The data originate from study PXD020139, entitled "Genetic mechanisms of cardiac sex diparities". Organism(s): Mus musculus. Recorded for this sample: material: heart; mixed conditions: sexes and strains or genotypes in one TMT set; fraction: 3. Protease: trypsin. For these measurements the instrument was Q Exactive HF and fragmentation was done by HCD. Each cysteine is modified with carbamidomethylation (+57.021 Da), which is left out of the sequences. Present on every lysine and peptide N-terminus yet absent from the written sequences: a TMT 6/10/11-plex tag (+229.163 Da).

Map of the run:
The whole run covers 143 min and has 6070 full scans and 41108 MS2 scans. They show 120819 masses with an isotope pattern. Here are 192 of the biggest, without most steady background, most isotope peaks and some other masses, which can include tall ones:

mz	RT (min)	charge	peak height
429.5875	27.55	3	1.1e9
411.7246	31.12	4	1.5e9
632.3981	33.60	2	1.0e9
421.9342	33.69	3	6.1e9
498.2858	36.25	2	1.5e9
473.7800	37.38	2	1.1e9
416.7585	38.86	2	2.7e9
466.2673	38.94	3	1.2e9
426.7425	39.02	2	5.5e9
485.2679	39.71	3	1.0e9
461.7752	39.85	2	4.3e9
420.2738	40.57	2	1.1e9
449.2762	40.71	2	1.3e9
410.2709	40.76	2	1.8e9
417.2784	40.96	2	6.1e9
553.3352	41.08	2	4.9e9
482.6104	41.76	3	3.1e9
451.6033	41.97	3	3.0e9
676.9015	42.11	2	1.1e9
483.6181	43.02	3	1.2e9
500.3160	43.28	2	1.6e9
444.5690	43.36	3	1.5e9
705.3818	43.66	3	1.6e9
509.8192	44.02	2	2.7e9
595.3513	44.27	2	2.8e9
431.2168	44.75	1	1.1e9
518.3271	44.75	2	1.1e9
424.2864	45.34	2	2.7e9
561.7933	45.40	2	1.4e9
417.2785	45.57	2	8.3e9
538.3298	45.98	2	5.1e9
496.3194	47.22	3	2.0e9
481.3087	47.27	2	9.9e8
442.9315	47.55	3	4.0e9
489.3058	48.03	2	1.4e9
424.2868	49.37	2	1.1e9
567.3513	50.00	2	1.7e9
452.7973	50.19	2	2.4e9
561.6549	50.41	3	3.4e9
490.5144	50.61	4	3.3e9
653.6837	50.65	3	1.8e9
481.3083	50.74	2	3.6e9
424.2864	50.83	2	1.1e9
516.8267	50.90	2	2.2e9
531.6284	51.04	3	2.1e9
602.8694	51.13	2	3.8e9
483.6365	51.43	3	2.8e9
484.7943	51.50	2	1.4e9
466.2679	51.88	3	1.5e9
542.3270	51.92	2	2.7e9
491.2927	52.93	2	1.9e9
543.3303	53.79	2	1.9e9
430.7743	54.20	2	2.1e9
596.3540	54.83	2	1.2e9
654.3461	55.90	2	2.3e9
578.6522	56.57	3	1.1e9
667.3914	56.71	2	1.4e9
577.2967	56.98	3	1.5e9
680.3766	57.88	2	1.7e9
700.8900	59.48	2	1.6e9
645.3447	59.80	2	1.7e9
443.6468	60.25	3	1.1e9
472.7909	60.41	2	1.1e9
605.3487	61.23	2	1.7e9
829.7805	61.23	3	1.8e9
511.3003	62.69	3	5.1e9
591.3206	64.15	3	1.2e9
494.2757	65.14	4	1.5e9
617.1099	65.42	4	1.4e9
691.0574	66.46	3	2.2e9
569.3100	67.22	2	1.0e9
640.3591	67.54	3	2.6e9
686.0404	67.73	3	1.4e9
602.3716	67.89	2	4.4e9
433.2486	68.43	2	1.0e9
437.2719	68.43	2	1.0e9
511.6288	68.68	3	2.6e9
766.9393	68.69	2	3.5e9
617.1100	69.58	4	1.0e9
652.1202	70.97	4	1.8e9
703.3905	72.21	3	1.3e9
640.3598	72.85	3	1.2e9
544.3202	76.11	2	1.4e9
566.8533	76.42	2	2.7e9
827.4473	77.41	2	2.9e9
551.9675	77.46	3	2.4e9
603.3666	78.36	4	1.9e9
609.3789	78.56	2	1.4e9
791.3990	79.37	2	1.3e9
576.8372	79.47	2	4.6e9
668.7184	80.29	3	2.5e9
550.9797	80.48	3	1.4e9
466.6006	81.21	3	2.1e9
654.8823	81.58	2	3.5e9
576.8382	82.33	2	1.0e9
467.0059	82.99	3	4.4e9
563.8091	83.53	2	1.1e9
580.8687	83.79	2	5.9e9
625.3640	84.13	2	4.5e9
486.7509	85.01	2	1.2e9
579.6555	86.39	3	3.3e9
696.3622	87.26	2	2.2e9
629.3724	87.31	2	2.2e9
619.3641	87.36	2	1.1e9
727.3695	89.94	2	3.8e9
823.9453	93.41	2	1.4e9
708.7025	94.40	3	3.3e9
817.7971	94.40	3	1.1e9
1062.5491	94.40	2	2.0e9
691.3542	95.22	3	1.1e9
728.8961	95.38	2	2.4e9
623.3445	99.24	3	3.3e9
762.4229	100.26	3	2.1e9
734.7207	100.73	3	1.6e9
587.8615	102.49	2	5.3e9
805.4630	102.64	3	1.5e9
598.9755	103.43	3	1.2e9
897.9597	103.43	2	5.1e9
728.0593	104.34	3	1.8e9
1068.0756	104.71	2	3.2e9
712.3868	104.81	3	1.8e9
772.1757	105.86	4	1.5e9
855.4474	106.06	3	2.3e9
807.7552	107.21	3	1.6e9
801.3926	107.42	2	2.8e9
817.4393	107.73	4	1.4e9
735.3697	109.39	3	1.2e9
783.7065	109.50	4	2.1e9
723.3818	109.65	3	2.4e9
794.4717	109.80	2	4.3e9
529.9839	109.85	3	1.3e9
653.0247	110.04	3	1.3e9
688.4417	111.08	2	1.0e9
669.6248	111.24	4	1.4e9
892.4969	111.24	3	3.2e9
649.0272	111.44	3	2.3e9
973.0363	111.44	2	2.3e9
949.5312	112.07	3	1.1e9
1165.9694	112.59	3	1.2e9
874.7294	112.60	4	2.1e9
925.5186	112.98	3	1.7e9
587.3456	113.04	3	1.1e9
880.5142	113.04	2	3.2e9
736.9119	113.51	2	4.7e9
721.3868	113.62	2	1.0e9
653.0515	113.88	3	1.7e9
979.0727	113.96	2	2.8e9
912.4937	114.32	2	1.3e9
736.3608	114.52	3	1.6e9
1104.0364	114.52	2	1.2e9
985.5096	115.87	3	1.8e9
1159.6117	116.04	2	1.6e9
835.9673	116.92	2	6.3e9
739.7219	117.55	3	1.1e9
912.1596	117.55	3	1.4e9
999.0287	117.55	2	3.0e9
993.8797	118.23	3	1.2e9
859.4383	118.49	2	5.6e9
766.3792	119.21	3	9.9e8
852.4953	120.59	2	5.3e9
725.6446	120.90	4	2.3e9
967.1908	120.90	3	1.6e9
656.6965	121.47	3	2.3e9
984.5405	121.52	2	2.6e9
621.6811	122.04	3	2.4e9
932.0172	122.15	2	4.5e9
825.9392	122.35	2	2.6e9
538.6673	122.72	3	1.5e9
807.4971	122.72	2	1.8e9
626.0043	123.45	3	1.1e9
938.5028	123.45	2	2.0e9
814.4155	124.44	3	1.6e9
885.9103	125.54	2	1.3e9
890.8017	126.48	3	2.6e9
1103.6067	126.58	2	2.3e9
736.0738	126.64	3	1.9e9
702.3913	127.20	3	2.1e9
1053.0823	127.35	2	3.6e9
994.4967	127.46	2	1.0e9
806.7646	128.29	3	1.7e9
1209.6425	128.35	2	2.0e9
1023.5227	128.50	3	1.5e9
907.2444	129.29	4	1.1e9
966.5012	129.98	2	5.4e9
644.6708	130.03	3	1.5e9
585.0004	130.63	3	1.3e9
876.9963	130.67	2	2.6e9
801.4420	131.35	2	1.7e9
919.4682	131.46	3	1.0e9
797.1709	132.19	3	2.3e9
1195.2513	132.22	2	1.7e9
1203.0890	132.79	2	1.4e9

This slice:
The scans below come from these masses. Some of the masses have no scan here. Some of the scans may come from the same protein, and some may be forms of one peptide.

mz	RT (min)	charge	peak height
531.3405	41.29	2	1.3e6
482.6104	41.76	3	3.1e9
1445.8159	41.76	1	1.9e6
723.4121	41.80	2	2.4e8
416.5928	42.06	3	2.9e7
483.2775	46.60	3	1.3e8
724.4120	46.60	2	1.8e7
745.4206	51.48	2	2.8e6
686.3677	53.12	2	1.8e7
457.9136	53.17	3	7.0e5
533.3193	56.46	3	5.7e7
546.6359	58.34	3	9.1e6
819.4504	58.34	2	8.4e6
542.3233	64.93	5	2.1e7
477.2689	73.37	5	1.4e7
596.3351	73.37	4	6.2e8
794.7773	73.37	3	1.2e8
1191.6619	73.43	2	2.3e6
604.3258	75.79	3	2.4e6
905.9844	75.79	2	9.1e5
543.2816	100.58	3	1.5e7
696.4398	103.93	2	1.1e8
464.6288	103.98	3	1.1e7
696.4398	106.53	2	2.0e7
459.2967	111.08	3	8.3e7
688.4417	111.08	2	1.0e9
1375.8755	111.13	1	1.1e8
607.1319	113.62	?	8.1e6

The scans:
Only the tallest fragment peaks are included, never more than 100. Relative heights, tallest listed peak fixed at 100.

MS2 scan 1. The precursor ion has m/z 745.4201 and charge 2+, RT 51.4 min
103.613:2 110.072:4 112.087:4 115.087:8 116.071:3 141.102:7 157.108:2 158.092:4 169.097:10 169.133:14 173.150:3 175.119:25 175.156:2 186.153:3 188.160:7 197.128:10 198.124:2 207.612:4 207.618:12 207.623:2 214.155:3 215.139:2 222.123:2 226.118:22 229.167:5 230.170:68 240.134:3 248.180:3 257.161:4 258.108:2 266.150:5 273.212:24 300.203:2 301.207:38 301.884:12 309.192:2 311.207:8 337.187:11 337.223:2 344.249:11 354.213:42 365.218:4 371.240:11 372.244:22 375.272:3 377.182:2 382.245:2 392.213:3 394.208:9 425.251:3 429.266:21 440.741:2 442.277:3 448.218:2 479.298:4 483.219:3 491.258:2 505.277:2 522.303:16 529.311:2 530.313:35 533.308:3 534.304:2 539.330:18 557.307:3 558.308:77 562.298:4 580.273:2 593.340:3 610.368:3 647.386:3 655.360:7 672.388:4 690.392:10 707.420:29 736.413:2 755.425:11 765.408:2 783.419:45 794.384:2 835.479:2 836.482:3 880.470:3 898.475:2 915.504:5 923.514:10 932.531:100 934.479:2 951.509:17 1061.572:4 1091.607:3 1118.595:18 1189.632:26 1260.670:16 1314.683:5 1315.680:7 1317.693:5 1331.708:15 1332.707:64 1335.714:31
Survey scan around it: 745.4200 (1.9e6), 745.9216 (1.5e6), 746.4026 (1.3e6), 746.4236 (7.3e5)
Peptide matches:
1) AAGEPQPAPAPVR	99%
Assignments: 112.09 is immonium R-NH3 | 141.10 is PA-CO internal | 157.11 is y1-H2O | 158.09 is y1-NH3 | 169.10 is PA internal | 169.13 is PV-CO internal | 175.12 is y1 | 197.13 is PV internal | 198.12 is PQ-CO internal | 226.12 is PQ internal | 230.17 is tag ion | 240.13 is APA internal | 257.16 is y2-NH3 | 258.11 is AGE internal | 266.15 is PAP internal | 273.21 is a1 | 301.21 is b1 | 337.19 is PAPA internal | 344.25 is a2 | 354.21 is y7^2 | 365.22 is PAPV internal | 371.24 is y3 | 372.24 is b2 | 394.21 is PQPA internal | 425.25 is y4-NH3 | 429.27 is b3 | 442.28 is y4 | 491.26 is PQPAP internal | 522.30 is y5-NH3 | 530.31 is a4 | 533.31 is PAPAPV internal | 539.33 is y5 | 558.31 is b4 | 562.30 is PQPAPA internal | 593.34 is y6-NH3 | 610.37 is y6 | 655.36 is b5 | 690.39 is y7-NH3 | 707.42 is y7 | 736.41 is prec-H2O^2 | 755.43 is a6 | 765.41 is b6-H2O | 783.42 is b6 | 835.48 is y8 | 880.47 is b7 | 915.50 is y9-NH3 | 923.51 is a8 | 932.53 is y9 | 934.48 is b8-NH3 | 951.51 is b8 | 1061.57 is y10 | 1118.60 is y11 | 1189.63 is y12

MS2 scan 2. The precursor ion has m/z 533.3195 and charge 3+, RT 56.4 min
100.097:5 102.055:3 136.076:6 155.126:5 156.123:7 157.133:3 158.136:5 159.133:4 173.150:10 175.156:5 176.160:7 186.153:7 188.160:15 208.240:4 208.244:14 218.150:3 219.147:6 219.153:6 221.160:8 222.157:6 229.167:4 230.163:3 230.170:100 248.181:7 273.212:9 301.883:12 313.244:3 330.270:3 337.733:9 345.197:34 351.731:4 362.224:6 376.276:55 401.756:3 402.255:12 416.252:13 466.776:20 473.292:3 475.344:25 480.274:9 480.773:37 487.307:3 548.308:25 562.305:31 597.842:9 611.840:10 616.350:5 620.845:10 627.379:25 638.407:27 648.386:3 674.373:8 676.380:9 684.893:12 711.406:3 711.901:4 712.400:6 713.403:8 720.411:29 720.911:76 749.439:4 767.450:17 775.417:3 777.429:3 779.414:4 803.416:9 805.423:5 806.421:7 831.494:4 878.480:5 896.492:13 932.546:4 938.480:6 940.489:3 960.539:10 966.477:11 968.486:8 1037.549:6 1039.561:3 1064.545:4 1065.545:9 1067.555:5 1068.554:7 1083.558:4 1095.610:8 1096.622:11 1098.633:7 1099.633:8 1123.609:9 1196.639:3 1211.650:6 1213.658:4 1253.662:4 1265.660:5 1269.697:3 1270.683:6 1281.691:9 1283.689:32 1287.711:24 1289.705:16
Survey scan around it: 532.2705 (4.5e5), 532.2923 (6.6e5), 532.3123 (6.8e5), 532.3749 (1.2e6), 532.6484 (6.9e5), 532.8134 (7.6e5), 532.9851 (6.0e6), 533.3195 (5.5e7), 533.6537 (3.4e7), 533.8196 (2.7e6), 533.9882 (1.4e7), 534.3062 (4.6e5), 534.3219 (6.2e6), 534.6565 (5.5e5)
Peptide matches:
1) KDEDYLK	50%
2) DKEDYLK	5%
Two adjacent residues could be the other way round.
Assignments (first sequence): 102.06 is immonium E | 136.08 is immonium Y | 230.17 is tag ion | 351.73 is b2^2 | 376.28 is y1 | 416.25 is b3^2 | 611.84 is b6^2 | 749.44 is y4-H2O | 767.45 is y4 | 831.49 is b3 | 878.48 is y5-H2O | 896.49 is y5

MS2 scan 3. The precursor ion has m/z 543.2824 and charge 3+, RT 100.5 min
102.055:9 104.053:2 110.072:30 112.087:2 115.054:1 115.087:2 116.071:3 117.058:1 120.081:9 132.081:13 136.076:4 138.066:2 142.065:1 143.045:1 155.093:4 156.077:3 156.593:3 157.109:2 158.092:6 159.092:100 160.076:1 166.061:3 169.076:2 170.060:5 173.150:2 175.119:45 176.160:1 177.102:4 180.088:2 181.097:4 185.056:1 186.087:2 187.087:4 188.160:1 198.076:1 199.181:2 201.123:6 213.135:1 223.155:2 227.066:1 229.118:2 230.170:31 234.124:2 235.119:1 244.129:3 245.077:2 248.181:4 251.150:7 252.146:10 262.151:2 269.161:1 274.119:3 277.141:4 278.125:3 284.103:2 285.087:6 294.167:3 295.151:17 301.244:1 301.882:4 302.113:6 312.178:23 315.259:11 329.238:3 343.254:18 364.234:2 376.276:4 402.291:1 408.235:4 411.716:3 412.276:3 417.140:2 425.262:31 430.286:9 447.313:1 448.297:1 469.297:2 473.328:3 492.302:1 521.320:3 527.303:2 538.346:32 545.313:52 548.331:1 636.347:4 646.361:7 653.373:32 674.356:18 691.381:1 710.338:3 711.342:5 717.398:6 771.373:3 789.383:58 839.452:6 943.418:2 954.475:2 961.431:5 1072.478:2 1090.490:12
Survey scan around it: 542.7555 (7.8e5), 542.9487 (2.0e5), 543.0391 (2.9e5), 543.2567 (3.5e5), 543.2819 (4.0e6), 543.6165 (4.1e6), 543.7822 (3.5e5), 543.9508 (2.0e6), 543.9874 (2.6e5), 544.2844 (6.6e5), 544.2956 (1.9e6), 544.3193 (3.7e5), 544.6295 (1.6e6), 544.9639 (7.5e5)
Peptide matches:
1) ISDEDWDIIHR	99%
Assignments: 102.06 is immonium E | 110.07 is immonium H | 112.09 is immonium R-NH3 | 156.59 is y2^2 | 157.11 is y1-H2O | 158.09 is y1-NH3 | 159.09 is immonium W | 175.12 is y1 | 201.12 is DI-CO internal | 213.14 is y3^2 | 223.16 is IH-CO internal | 227.07 is DE-H2O internal | 229.12 is DI internal | 230.17 is tag ion | 245.08 is DE internal | 251.15 is IH internal | 274.12 is DW-CO internal | 294.17 is y2-H2O | 295.15 is y2-NH3 | 302.11 is DW internal | 312.18 is y2 | 315.26 is a1 | 343.25 is b1 | 364.23 is IIH internal | 402.29 is a2 | 408.24 is y3-NH3 | 411.72 is y6-NH3^2 | 412.28 is b2-H2O | 417.14 is DWD internal | 425.26 is y3 | 430.29 is b2 | 521.32 is y4-NH3 | 527.30 is b3-H2O | 538.35 is y4 | 545.31 is b3 | 636.35 is y5-NH3 | 646.36 is a4 | 653.37 is y5 | 674.36 is b4 | 771.37 is b5-H2O | 789.38 is b5 | 839.45 is y6 | 954.48 is y7 | 1072.48 is b7-H2O | 1090.49 is b7

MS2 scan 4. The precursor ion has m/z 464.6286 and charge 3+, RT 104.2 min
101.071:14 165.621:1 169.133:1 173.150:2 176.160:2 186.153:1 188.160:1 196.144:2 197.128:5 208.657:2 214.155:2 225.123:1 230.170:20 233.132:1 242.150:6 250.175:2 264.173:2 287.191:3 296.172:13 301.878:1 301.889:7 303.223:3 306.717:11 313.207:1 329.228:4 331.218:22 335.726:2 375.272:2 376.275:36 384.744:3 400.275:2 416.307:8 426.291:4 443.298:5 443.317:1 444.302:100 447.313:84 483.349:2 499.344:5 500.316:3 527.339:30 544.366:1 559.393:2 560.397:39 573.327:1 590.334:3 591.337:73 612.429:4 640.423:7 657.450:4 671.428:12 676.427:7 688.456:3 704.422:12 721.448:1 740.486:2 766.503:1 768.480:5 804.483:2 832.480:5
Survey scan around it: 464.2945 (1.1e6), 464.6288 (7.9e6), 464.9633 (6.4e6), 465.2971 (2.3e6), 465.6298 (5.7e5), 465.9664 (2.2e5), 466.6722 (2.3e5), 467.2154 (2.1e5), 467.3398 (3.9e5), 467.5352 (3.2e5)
Peptide matches:
1) TLM(+15.99)LQIAK	99%
Assignments: 101.07 is immonium Q | 214.16 is LQ-CO internal | 230.17 is tag ion | 242.15 is LQ internal | 303.22 is a1 | 331.22 is b1 | 376.28 is y1 | 416.31 is a2 | 426.29 is b2-H2O | 443.30 is prec-CH4SO^3 | 444.30 is b2 | 447.31 is y2 | 527.34 is b3-CH4SO | 560.40 is y3 | 573.33 is b3-H2O | 591.34 is b3 | 640.42 is b4-CH4SO | 671.43 is y4-NH3 | 676.43 is a4 | 688.46 is y4 | 704.42 is b4 | 768.48 is b5-CH4SO | 804.48 is a5 | 832.48 is b5

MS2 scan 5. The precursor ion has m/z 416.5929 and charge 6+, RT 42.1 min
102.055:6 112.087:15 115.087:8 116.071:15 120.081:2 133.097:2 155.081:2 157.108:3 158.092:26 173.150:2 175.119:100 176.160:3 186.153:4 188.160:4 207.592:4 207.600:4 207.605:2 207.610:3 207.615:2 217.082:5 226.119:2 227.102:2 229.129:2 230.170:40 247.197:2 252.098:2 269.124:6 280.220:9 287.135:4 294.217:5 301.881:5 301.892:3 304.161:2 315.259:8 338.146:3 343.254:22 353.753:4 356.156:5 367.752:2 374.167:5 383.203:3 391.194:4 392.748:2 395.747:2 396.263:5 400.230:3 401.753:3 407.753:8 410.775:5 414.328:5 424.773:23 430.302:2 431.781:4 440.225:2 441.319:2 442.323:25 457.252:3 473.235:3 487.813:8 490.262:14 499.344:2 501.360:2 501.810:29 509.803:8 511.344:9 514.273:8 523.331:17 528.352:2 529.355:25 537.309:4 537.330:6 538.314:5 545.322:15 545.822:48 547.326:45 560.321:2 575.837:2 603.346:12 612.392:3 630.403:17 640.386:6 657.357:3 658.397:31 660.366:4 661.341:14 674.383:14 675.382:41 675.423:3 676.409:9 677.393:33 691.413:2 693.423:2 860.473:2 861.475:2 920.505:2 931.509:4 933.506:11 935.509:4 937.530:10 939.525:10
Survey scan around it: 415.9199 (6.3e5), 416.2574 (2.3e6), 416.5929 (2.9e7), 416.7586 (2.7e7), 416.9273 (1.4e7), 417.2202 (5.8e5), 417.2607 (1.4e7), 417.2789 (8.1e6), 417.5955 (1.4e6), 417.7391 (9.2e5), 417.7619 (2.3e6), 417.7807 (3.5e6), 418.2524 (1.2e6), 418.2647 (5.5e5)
Peptide matches: unassigned

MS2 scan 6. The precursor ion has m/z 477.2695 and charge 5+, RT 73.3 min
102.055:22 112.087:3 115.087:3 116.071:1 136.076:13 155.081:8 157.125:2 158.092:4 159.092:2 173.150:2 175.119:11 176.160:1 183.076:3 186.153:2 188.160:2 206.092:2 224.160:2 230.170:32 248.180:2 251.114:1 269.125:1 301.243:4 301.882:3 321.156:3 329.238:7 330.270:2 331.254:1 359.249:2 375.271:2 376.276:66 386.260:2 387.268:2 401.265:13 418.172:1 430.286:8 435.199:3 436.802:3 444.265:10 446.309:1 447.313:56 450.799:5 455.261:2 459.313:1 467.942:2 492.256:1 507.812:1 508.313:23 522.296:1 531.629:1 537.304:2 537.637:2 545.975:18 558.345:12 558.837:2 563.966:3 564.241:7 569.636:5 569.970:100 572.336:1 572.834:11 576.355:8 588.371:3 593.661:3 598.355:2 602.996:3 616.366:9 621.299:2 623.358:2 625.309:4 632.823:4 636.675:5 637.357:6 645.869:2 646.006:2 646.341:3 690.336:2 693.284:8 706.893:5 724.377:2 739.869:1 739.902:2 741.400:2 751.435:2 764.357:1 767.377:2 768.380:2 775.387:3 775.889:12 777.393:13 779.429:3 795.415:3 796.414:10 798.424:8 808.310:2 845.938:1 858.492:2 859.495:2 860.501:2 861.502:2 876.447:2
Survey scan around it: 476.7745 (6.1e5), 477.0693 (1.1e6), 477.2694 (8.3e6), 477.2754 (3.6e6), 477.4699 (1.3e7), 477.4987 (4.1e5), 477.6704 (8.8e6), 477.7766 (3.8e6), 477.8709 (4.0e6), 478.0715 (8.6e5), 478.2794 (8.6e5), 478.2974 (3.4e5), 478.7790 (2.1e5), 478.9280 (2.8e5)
Peptide matches:
1) VDKVDEERYDVEAK	99%
Assignments: 102.06 is immonium E | 112.09 is immonium R-NH3 | 136.08 is immonium Y | 224.16 is y2^2 | 230.17 is tag ion | 301.24 is a1 | 329.24 is b1 | 359.25 is y1-NH3 | 376.28 is y1 | 401.27 is b3^2 | 430.29 is y2-NH3 | 435.20 is RYD internal | 444.27 is b2 | 447.31 is y2 | 450.80 is b4^2 | 508.31 is b5^2 | 531.63 is b9^3 | 558.35 is y3-H2O | 564.24 is ERYD internal | 569.97 is b10^3 | 572.83 is b6^2 | 576.36 is y3 | 603.00 is b11^3 | 637.36 is b7^2 | 646.01 is b12^3 | 646.34 is b12^3 isotope | 706.89 is b8-NH3^2 | 845.94 is b10-NH3^2

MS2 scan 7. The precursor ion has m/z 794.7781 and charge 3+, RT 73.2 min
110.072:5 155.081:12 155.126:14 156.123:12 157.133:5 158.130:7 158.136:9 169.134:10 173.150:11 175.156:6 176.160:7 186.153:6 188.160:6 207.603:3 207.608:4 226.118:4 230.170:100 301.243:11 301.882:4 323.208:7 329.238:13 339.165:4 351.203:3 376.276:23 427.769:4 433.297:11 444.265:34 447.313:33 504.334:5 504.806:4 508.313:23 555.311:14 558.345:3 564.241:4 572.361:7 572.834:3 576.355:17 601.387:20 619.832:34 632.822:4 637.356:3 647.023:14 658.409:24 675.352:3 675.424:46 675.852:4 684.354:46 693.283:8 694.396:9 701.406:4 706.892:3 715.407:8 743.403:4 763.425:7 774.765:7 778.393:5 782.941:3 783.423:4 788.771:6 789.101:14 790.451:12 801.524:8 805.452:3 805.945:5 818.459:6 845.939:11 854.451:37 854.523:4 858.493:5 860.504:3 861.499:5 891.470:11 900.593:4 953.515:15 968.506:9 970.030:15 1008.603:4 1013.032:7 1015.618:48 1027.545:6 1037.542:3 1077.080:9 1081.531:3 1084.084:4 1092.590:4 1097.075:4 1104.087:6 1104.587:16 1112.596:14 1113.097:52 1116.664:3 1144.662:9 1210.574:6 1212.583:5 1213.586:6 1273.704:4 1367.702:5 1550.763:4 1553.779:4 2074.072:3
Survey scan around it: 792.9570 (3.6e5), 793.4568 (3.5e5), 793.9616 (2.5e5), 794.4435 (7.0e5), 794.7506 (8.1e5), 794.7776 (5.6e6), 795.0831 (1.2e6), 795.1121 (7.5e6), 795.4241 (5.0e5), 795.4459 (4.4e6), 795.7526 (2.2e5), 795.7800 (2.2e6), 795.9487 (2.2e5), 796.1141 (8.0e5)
Same neutral mass as scan 6, at another charge and at about the same time. The peaks in common include that scan's b1, b2, b5^2, b6^2, b7^2, y1, y2 and y3.
Peptide matches:
1) VDKVDEERYDVEAK	99%
Assignments: 230.17 is tag ion | 301.24 is a1 | 329.24 is b1 | 376.28 is y1 | 444.27 is b2 | 447.31 is y2 | 508.31 is b5^2 | 555.31 is y7^2 | 558.35 is y3-H2O | 564.24 is ERYD internal | 572.36 is DKV internal | 572.83 is b6^2 | 576.36 is y3 | 619.83 is y8^2 | 637.36 is b7^2 | 647.02 is y12^3 | 675.35 is y9-H2O^2 | 675.42 is y4 | 675.85 is y9-H2O^2 isotope | 684.35 is y9^2 | 701.41 is KVDE internal | 706.89 is b8-NH3^2 | 715.41 is b8^2 | 788.77 is prec-H2O^3 | 789.10 is prec-NH3^3 | 790.45 is y5 | 801.52 is b3 | 845.94 is b10-NH3^2 | 854.45 is b10^2 | 900.59 is b4 | 953.52 is y6 | 968.51 is b12^2 | 970.03 is y12^2 | 1015.62 is b5 | 1027.55 is y13^2 | 1092.59 is y7-NH3 | 1116.66 is a6 | 1144.66 is b6 | 1273.70 is b7 | 1367.70 is y9

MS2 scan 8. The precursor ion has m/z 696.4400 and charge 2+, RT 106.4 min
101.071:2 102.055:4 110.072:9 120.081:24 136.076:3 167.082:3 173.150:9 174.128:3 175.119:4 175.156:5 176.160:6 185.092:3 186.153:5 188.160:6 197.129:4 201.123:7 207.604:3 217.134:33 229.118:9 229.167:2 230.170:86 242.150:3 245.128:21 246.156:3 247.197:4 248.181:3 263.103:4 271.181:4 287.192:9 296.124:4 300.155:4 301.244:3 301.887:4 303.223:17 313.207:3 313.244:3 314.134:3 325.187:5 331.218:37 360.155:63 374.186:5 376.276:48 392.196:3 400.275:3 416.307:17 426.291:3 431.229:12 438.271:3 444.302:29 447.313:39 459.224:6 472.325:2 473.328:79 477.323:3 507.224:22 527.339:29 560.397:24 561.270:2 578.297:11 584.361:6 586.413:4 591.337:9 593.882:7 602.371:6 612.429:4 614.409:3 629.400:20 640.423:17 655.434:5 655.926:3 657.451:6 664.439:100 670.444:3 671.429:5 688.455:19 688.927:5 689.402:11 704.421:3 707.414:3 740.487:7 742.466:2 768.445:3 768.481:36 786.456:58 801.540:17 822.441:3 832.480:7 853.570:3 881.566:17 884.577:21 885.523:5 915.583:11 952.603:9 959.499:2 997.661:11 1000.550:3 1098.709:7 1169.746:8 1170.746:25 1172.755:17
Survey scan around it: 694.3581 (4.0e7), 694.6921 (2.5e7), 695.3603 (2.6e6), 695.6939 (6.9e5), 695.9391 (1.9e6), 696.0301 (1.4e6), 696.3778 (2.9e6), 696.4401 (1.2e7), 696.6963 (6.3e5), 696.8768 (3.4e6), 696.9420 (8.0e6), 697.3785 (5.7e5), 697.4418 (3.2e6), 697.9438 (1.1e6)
Same neutral mass as scan 4, at another charge, but 2 min later. The peaks in common include scan 4's b2, b3, b4, b5, y1, y2, y3 and y4.
Peptide matches:
1) TLM(+15.99)LQIAK	99%
Assignments: 101.07 is immonium Q | 230.17 is tag ion | 303.22 is a1 | 331.22 is b1 | 376.28 is y1 | 416.31 is a2 | 426.29 is b2-H2O | 444.30 is b2 | 447.31 is y2 | 527.34 is b3-CH4SO | 560.40 is y3 | 591.34 is b3 | 640.42 is b4-CH4SO | 664.44 is prec-CH4SO^2 | 670.44 is y4-H2O | 671.43 is y4-NH3 | 688.46 is y4 | 704.42 is b4 | 768.48 is b5-CH4SO | 801.54 is y5 | 832.48 is b5 | 881.57 is b6-CH4SO | 884.58 is y6-CH4SO | 952.60 is b7-CH4SO | 997.66 is y7-CH4SO

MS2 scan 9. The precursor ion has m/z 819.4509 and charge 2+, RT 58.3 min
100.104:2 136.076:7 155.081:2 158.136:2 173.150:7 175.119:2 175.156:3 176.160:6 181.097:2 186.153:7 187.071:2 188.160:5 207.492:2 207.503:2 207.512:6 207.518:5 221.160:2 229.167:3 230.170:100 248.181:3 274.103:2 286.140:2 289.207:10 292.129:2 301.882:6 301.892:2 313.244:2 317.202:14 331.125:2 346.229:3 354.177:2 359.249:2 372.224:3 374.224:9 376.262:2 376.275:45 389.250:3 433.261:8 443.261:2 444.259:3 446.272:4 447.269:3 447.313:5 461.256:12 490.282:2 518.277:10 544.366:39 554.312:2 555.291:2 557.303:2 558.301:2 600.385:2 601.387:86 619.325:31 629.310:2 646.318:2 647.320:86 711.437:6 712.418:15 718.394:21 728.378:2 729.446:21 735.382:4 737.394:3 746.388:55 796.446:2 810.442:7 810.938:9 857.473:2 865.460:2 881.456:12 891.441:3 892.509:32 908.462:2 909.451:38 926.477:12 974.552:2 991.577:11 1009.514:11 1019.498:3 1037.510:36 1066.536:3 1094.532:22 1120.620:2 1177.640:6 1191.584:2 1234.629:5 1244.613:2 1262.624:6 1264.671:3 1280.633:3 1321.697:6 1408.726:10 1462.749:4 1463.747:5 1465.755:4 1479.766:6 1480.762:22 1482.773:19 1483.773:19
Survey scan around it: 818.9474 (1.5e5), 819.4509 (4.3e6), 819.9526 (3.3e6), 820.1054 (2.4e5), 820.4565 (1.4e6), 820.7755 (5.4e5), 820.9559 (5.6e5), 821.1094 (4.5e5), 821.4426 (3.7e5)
Peptide matches:
1) SGSGEVYQGPAK	99%
Assignments: 136.08 is immonium Y | 155.08 is GP internal | 187.07 is GE internal | 230.17 is tag ion | 274.10 is SGE internal | 286.14 is GEV internal | 289.21 is a1 | 292.13 is YQ internal | 317.20 is b1 | 331.13 is GSGE internal | 346.23 is a2 | 354.18 is QGPA internal | 359.25 is y1-NH3 | 374.22 is b2 | 376.28 is y1 | 433.26 is a3 | 447.31 is y2 | 461.26 is b3 | 490.28 is a4 | 518.28 is b4 | 544.37 is y3 | 601.39 is y4 | 619.33 is a5 | 629.31 is b5-H2O | 647.32 is b5 | 712.42 is y5-NH3 | 718.39 is a6 | 728.38 is b6-H2O | 729.45 is y5 | 746.39 is b6 | 810.44 is prec-H2O^2 | 810.94 is prec-NH3^2 | 881.46 is a7 | 891.44 is b7-H2O | 892.51 is y6 | 909.45 is b7 | 974.55 is y7-NH3 | 991.58 is y7 | 1009.51 is a8 | 1019.50 is b8-H2O | 1037.51 is b8 | 1066.54 is a9 | 1094.53 is b9 | 1120.62 is y8 | 1177.64 is y9 | 1191.58 is b10 | 1234.63 is a11 | 1244.61 is b11-H2O | 1262.62 is b11 | 1264.67 is y10 | 1321.70 is y11

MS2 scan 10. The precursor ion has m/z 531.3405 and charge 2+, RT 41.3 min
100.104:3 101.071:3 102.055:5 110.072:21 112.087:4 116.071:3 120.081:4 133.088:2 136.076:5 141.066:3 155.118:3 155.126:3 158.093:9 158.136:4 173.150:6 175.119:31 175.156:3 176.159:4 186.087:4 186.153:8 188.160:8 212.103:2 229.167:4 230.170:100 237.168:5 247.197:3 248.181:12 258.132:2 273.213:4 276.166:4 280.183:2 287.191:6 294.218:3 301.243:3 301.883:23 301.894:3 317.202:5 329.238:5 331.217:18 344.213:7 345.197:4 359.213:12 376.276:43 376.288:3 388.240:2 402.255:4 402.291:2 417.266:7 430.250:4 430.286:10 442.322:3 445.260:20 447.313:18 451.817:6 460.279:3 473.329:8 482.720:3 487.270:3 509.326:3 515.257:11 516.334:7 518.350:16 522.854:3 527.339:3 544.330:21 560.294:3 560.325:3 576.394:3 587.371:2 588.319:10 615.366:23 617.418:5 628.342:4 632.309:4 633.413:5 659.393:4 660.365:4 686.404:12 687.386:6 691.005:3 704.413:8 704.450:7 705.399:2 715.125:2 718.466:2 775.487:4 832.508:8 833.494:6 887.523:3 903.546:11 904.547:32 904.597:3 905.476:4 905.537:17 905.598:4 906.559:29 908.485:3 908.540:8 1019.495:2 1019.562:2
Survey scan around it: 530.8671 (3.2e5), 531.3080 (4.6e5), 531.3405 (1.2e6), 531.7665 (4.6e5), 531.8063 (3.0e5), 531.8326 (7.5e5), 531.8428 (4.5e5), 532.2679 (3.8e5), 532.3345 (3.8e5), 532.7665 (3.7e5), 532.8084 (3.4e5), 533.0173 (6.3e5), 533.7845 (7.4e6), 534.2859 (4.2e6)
Peptide matches:
1) GGTVAAK	99%
Assignments: 230.17 is tag ion | 287.19 is b1 | 344.21 is b2 | 376.28 is y1 | 417.27 is a3 | 430.29 is y2-NH3 | 445.26 is b3 | 447.31 is y2 | 516.33 is a4 | 518.35 is y3 | 544.33 is b4 | 587.37 is a5 | 615.37 is b5 | 617.42 is y4 | 686.40 is b6 | 718.47 is y5 | 775.49 is y6

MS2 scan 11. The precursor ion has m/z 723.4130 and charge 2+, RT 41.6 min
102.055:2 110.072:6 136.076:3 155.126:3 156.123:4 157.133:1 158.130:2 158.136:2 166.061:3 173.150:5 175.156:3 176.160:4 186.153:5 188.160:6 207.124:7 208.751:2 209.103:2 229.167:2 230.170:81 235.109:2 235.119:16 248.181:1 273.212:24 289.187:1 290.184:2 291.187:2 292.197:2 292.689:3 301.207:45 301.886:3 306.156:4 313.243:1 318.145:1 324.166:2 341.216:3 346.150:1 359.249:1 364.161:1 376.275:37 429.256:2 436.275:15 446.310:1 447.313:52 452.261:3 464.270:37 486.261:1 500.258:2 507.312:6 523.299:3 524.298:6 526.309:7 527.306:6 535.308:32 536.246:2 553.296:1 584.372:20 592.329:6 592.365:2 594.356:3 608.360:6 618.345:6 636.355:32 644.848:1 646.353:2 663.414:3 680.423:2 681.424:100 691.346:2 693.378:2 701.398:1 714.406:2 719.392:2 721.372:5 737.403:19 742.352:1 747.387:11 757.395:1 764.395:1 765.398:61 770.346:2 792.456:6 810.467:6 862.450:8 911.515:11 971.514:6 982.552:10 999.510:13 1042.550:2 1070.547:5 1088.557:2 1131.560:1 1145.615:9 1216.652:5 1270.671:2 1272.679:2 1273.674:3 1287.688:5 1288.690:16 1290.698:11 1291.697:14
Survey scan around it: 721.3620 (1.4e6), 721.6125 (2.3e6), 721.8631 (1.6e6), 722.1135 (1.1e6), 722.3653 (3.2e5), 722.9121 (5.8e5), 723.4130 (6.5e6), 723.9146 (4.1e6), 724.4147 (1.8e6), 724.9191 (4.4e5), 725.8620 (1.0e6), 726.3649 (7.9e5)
Peptide matches:
1) AYATEPHAK	99%
Assignments: 102.06 is immonium E | 110.07 is immonium H | 136.08 is immonium Y | 207.12 is PH-CO internal | 209.10 is HA internal | 230.17 is tag ion | 235.11 is YA internal | 235.12 is PH internal | 273.21 is a1 | 301.21 is b1 | 306.16 is PHA internal | 341.22 is y4^2 | 346.15 is EPH-H2O internal | 359.25 is y1-NH3 | 364.16 is EPH internal | 376.28 is y1 | 436.28 is a2 | 447.31 is y2 | 464.27 is b2 | 500.26 is b7^2 | 507.31 is a3 | 535.31 is b3 | 584.37 is y3 | 608.36 is a4 | 618.35 is b4-H2O | 636.36 is b4 | 663.41 is y4-H2O | 681.42 is y4 | 714.41 is prec-H2O^2 | 737.40 is a5 | 747.39 is b5-H2O | 765.40 is b5 | 792.46 is y5-H2O | 810.47 is y5 | 862.45 is b6 | 911.52 is y6 | 971.51 is a7 | 982.55 is y7 | 999.51 is b7 | 1042.55 is a8 | 1070.55 is b8 | 1145.62 is y8

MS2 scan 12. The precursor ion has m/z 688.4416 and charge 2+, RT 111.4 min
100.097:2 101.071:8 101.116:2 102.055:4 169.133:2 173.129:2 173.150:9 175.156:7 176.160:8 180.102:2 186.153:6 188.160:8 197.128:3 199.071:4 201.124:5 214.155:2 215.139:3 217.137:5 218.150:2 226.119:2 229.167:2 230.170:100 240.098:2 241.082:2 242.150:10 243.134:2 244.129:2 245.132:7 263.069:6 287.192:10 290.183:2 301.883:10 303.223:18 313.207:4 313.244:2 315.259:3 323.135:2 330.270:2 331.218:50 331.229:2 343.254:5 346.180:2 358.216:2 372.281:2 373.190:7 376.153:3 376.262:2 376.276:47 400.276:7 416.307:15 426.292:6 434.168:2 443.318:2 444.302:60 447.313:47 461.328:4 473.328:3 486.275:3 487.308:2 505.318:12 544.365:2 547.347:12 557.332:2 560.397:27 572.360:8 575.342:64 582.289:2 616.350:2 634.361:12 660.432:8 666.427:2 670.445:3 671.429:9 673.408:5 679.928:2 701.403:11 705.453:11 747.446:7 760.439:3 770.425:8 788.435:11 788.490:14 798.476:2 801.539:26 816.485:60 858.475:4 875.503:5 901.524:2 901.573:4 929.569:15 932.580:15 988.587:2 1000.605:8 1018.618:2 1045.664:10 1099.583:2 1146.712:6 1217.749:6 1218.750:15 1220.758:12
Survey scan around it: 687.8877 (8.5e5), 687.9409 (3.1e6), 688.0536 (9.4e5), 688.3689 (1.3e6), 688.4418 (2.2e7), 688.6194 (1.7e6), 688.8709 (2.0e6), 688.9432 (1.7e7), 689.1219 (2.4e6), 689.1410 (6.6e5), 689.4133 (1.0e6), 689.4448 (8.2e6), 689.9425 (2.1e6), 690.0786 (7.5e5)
Against scan 4, this peptide measures about 16.00 Da lighter. Shared peaks include that scan's b1, b2, y1, y2 and y3. Shifted by that mass: that scan's b3 to 575.34, b5 to 816.49.
Peptide matches:
1) TLMLQIAK	99%
Assignments: 101.07 is immonium Q | 214.16 is LQ-CO internal | 217.14 is LM-CO internal | 230.17 is tag ion | 242.15 is LQ internal | 245.13 is LM internal | 303.22 is a1 | 331.22 is b1 | 358.22 is LML internal | 373.19 is MLQ internal | 376.28 is y1 | 416.31 is a2 | 426.29 is b2-H2O | 444.30 is b2 | 447.31 is y2 | 486.28 is LMLQ internal | 547.35 is a3 | 557.33 is b3-H2O | 560.40 is y3 | 575.34 is b3 | 670.45 is y4-H2O | 671.43 is y4-NH3 | 679.93 is prec-NH3^2 | 788.49 is a5 | 798.48 is b5-H2O | 801.54 is y5 | 816.49 is b5 | 901.57 is a6 | 929.57 is b6 | 932.58 is y6 | 1000.61 is b7 | 1045.66 is y7

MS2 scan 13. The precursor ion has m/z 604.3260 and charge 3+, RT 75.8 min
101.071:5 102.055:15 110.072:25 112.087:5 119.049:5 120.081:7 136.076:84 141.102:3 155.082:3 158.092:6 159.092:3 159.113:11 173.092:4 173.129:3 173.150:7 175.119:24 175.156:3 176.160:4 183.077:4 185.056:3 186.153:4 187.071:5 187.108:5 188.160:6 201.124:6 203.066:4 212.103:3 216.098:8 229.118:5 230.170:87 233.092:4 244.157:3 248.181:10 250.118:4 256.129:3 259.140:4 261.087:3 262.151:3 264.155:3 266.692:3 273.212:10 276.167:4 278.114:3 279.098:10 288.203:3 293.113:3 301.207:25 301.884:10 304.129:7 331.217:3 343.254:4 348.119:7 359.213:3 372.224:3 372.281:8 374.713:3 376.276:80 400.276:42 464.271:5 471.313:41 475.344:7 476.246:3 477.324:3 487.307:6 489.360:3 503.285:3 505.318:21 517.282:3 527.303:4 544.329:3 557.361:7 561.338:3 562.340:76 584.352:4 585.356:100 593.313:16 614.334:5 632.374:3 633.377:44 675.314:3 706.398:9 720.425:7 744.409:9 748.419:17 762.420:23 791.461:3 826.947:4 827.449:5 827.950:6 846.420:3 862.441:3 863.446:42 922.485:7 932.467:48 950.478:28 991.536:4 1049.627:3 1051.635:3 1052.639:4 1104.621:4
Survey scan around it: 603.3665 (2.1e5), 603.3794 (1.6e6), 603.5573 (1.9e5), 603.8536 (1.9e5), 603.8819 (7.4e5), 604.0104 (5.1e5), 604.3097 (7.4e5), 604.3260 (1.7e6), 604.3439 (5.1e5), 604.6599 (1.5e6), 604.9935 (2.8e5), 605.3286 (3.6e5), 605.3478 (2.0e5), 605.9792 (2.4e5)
Peptide matches:
1) AVANYDSVEAGEK	99%
Assignments: 102.06 is immonium E | 136.08 is immonium Y | 159.11 is SV-CO internal | 185.06 is DS-H2O internal | 187.07 is GE internal | 187.11 is SV internal | 201.12 is VE-CO internal | 203.07 is DS internal | 229.12 is VE internal | 230.17 is tag ion | 244.16 is y2-H2O^2 | 250.12 is NY-CO internal | 273.21 is a1 | 278.11 is NY internal | 279.10 is YD internal | 301.21 is b1 | 372.28 is a2 | 376.28 is y1 | 400.28 is b2 | 471.31 is b3 | 487.31 is y2-H2O | 505.32 is y2 | 544.33 is y3-H2O | 557.36 is a4 | 562.34 is y3 | 585.36 is b4 | 633.38 is y4 | 720.43 is a5 | 744.41 is y5-H2O | 748.42 is b5 | 762.42 is y5 | 846.42 is b6-NH3 | 863.45 is b6 | 922.49 is a7 | 932.47 is b7-H2O | 950.48 is b7

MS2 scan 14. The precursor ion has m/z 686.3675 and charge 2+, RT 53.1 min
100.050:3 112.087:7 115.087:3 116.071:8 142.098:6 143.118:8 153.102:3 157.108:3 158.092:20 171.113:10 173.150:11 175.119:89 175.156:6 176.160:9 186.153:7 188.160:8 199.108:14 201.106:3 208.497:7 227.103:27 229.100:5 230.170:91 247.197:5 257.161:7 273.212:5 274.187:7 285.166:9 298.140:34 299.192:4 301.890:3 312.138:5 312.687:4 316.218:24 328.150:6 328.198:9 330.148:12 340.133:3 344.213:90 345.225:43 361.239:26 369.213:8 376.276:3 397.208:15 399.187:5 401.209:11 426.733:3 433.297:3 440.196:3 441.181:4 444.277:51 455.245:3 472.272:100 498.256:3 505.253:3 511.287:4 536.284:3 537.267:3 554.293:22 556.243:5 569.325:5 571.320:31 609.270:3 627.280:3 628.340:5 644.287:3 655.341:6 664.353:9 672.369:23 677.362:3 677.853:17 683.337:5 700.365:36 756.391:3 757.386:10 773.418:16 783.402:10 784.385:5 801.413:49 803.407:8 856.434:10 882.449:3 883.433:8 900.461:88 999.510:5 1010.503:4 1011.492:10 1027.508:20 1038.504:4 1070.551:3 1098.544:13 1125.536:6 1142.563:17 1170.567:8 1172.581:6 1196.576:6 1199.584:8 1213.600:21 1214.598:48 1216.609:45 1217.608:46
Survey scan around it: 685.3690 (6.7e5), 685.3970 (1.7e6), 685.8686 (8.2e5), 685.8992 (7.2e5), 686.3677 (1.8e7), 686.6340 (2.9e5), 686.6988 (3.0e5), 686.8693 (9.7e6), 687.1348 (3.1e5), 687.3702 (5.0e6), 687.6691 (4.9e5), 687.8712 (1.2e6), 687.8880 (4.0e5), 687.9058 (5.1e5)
Peptide matches:
1) NQPMTPEAVR	99%
Assignments: 112.09 is immonium R-NH3 | 143.12 is AV-CO internal | 157.11 is y1-H2O | 158.09 is y1-NH3 | 171.11 is AV internal | 175.12 is y1 | 199.11 is TP internal | 201.11 is PM-CO internal | 227.10 is PE internal | 229.10 is PM internal | 230.17 is tag ion | 257.16 is y2-NH3 | 274.19 is y2 | 298.14 is PEA internal | 312.14 is PMT-H2O internal | 316.22 is a1 | 328.15 is TPE internal | 328.20 is y3-NH3 | 330.15 is PMT internal | 344.21 is b1 | 345.23 is y3 | 397.21 is PEAV internal | 399.19 is TPEA internal | 444.28 is a2 | 455.25 is b2-NH3 | 472.27 is b2 | 554.29 is y5-NH3 | 556.24 is PMTPE internal | 569.33 is b3 | 571.32 is y5 | 627.28 is PMTPEA internal | 655.34 is y6-NH3 | 672.37 is y6 | 677.36 is prec-H2O^2 | 677.85 is prec-NH3^2 | 683.34 is b4-NH3 | 700.37 is b4 | 773.42 is a5 | 783.40 is b5-H2O | 784.39 is b5-NH3 | 801.41 is b5 | 803.41 is y7 | 882.45 is y8-H2O | 883.43 is y8-NH3 | 900.46 is y8 | 999.51 is a7 | 1010.50 is y9-H2O | 1011.49 is y9-NH3 | 1027.51 is b7 | 1070.55 is a8 | 1098.54 is b8

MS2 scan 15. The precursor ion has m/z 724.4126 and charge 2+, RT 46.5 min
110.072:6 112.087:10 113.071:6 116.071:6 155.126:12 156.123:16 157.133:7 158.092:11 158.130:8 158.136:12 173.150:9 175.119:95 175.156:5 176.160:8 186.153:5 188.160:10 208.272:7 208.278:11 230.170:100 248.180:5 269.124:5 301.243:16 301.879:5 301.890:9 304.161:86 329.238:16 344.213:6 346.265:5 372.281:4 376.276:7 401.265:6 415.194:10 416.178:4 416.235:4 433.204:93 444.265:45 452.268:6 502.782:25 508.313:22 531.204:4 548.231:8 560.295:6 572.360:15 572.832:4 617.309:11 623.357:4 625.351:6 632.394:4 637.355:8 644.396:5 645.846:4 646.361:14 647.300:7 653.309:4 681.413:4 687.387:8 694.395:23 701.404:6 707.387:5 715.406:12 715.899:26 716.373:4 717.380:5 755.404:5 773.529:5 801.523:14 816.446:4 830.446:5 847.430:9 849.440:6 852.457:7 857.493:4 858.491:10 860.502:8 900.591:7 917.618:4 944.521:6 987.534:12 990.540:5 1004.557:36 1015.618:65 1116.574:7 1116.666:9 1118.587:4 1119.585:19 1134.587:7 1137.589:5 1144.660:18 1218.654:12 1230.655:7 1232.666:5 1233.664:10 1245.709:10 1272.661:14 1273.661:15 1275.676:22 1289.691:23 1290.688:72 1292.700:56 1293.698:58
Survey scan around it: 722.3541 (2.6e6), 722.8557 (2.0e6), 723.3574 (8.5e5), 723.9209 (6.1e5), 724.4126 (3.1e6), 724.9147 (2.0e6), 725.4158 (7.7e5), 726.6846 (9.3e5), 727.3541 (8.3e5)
Relative to scan 6, this peptide measures about 934.50 Da lighter. Shared peaks include scan 6's b1, b2, b5^2, b6^2 and b7^2.
Peptide matches:
1) VDKVDEER	99%
Assignments: 112.09 is immonium R-NH3 | 158.09 is y1-NH3 | 175.12 is y1 | 230.17 is tag ion | 301.24 is a1 | 304.16 is y2 | 329.24 is b1 | 415.19 is y3-H2O | 416.18 is y3-NH3 | 433.20 is y3 | 444.27 is b2 | 502.78 is y6^2 | 508.31 is b5^2 | 531.20 is y4-NH3 | 548.23 is y4 | 560.30 is y7^2 | 572.36 is DKV internal | 572.83 is b6^2 | 637.36 is b7^2 | 647.30 is y5 | 687.39 is DKVD internal | 701.40 is KVDE internal | 715.41 is prec-H2O^2 | 715.90 is prec-NH3^2 | 773.53 is a3 | 801.52 is b3 | 900.59 is b4 | 987.53 is y6-NH3 | 1004.56 is y6 | 1015.62 is b5 | 1116.67 is a6 | 1119.59 is y7 | 1144.66 is b6

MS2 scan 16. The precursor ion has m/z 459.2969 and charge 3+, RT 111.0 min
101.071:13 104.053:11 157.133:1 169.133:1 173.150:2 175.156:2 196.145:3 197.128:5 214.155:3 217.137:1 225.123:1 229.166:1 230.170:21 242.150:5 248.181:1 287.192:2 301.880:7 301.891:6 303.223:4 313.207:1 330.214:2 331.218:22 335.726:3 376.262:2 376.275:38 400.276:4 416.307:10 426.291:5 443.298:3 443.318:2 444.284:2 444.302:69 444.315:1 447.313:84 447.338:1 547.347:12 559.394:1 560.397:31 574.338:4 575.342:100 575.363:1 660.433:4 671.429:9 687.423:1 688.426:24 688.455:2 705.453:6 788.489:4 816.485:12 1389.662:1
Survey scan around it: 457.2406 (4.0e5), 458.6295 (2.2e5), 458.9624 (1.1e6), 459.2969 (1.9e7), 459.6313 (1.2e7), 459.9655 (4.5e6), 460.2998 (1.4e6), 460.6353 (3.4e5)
The same neutral mass as scan 12, at another charge and at about the same time. Recurring here: that scan's b1, b2, b3, b5, y1, y2 and y3.
Peptide matches:
1) TLMLQIAK	99%
Assignments: 101.07 is immonium Q | 104.05 is immonium M | 214.16 is LQ-CO internal | 230.17 is tag ion | 242.15 is LQ internal | 303.22 is a1 | 331.22 is b1 | 376.28 is y1 | 416.31 is a2 | 426.29 is b2-H2O | 444.30 is b2 | 447.31 is y2 | 547.35 is a3 | 560.40 is y3 | 575.34 is b3 | 660.43 is a4 | 671.43 is y4-NH3 | 688.43 is b4 | 688.46 is y4 | 788.49 is a5 | 816.49 is b5

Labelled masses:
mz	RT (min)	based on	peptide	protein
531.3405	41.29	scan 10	GGTVAAK	Hsd17b4
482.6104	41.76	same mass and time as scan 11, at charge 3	AYATEPHAK	Tnni3
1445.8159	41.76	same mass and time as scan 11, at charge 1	AYATEPHAK	Tnni3
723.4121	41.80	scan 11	AYATEPHAK	Tnni3
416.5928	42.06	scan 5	unassigned	-
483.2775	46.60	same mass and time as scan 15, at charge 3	VDKVDEER	Tnni3
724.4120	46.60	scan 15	VDKVDEER	Tnni3
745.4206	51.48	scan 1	AAGEPQPAPAPVR	Tnni3
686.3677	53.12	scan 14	NQPMTPEAVR	Hsd17b4
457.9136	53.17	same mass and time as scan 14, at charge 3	NQPMTPEAVR	Hsd17b4
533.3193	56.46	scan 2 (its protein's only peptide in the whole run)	KDEDYLK (uncertain)	Arhgap20, if the peptide is right (rests on one peptide)
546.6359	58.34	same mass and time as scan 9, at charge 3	SGSGEVYQGPAK	Hsd17b4
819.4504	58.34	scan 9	SGSGEVYQGPAK	Hsd17b4
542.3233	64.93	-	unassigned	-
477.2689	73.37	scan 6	VDKVDEERYDVEAK	Tnni3
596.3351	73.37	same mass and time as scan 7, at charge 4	VDKVDEERYDVEAK	Tnni3
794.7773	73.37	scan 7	VDKVDEERYDVEAK	Tnni3
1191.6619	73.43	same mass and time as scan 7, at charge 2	VDKVDEERYDVEAK	Tnni3
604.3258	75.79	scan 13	AVANYDSVEAGEK	Hsd17b4
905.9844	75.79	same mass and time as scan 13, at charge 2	AVANYDSVEAGEK	Hsd17b4
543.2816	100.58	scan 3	ISDEDWDIIHR	Hsd17b4
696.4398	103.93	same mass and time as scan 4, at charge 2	TLM(+15.99)LQIAK	Tnni3
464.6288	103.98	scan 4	TLM(+15.99)LQIAK	Tnni3
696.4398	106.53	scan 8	TLM(+15.99)LQIAK	Tnni3
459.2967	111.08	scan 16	TLMLQIAK	Tnni3
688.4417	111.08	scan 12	TLMLQIAK	Tnni3
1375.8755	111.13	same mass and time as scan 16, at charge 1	TLMLQIAK	Tnni3
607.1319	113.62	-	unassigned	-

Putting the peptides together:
- Scans 1, 4, 6, 7, 8, 11, 12, 15 and 16: 5 peptides of Troponin I, cardiac muscle (Tnni3, P48787). These scans cover residues 8-20, 29-37, 52-59 and 105-118 of its 211 residues.
- Scans 3, 9, 10, 13 and 14: 5 peptides of Peroxisomal multifunctional enzyme type 2 (Hsd17b4, P51660). These scans cover residues 69-81, 111-121, 261-270, 656-662 and 669-680 of its 735 residues.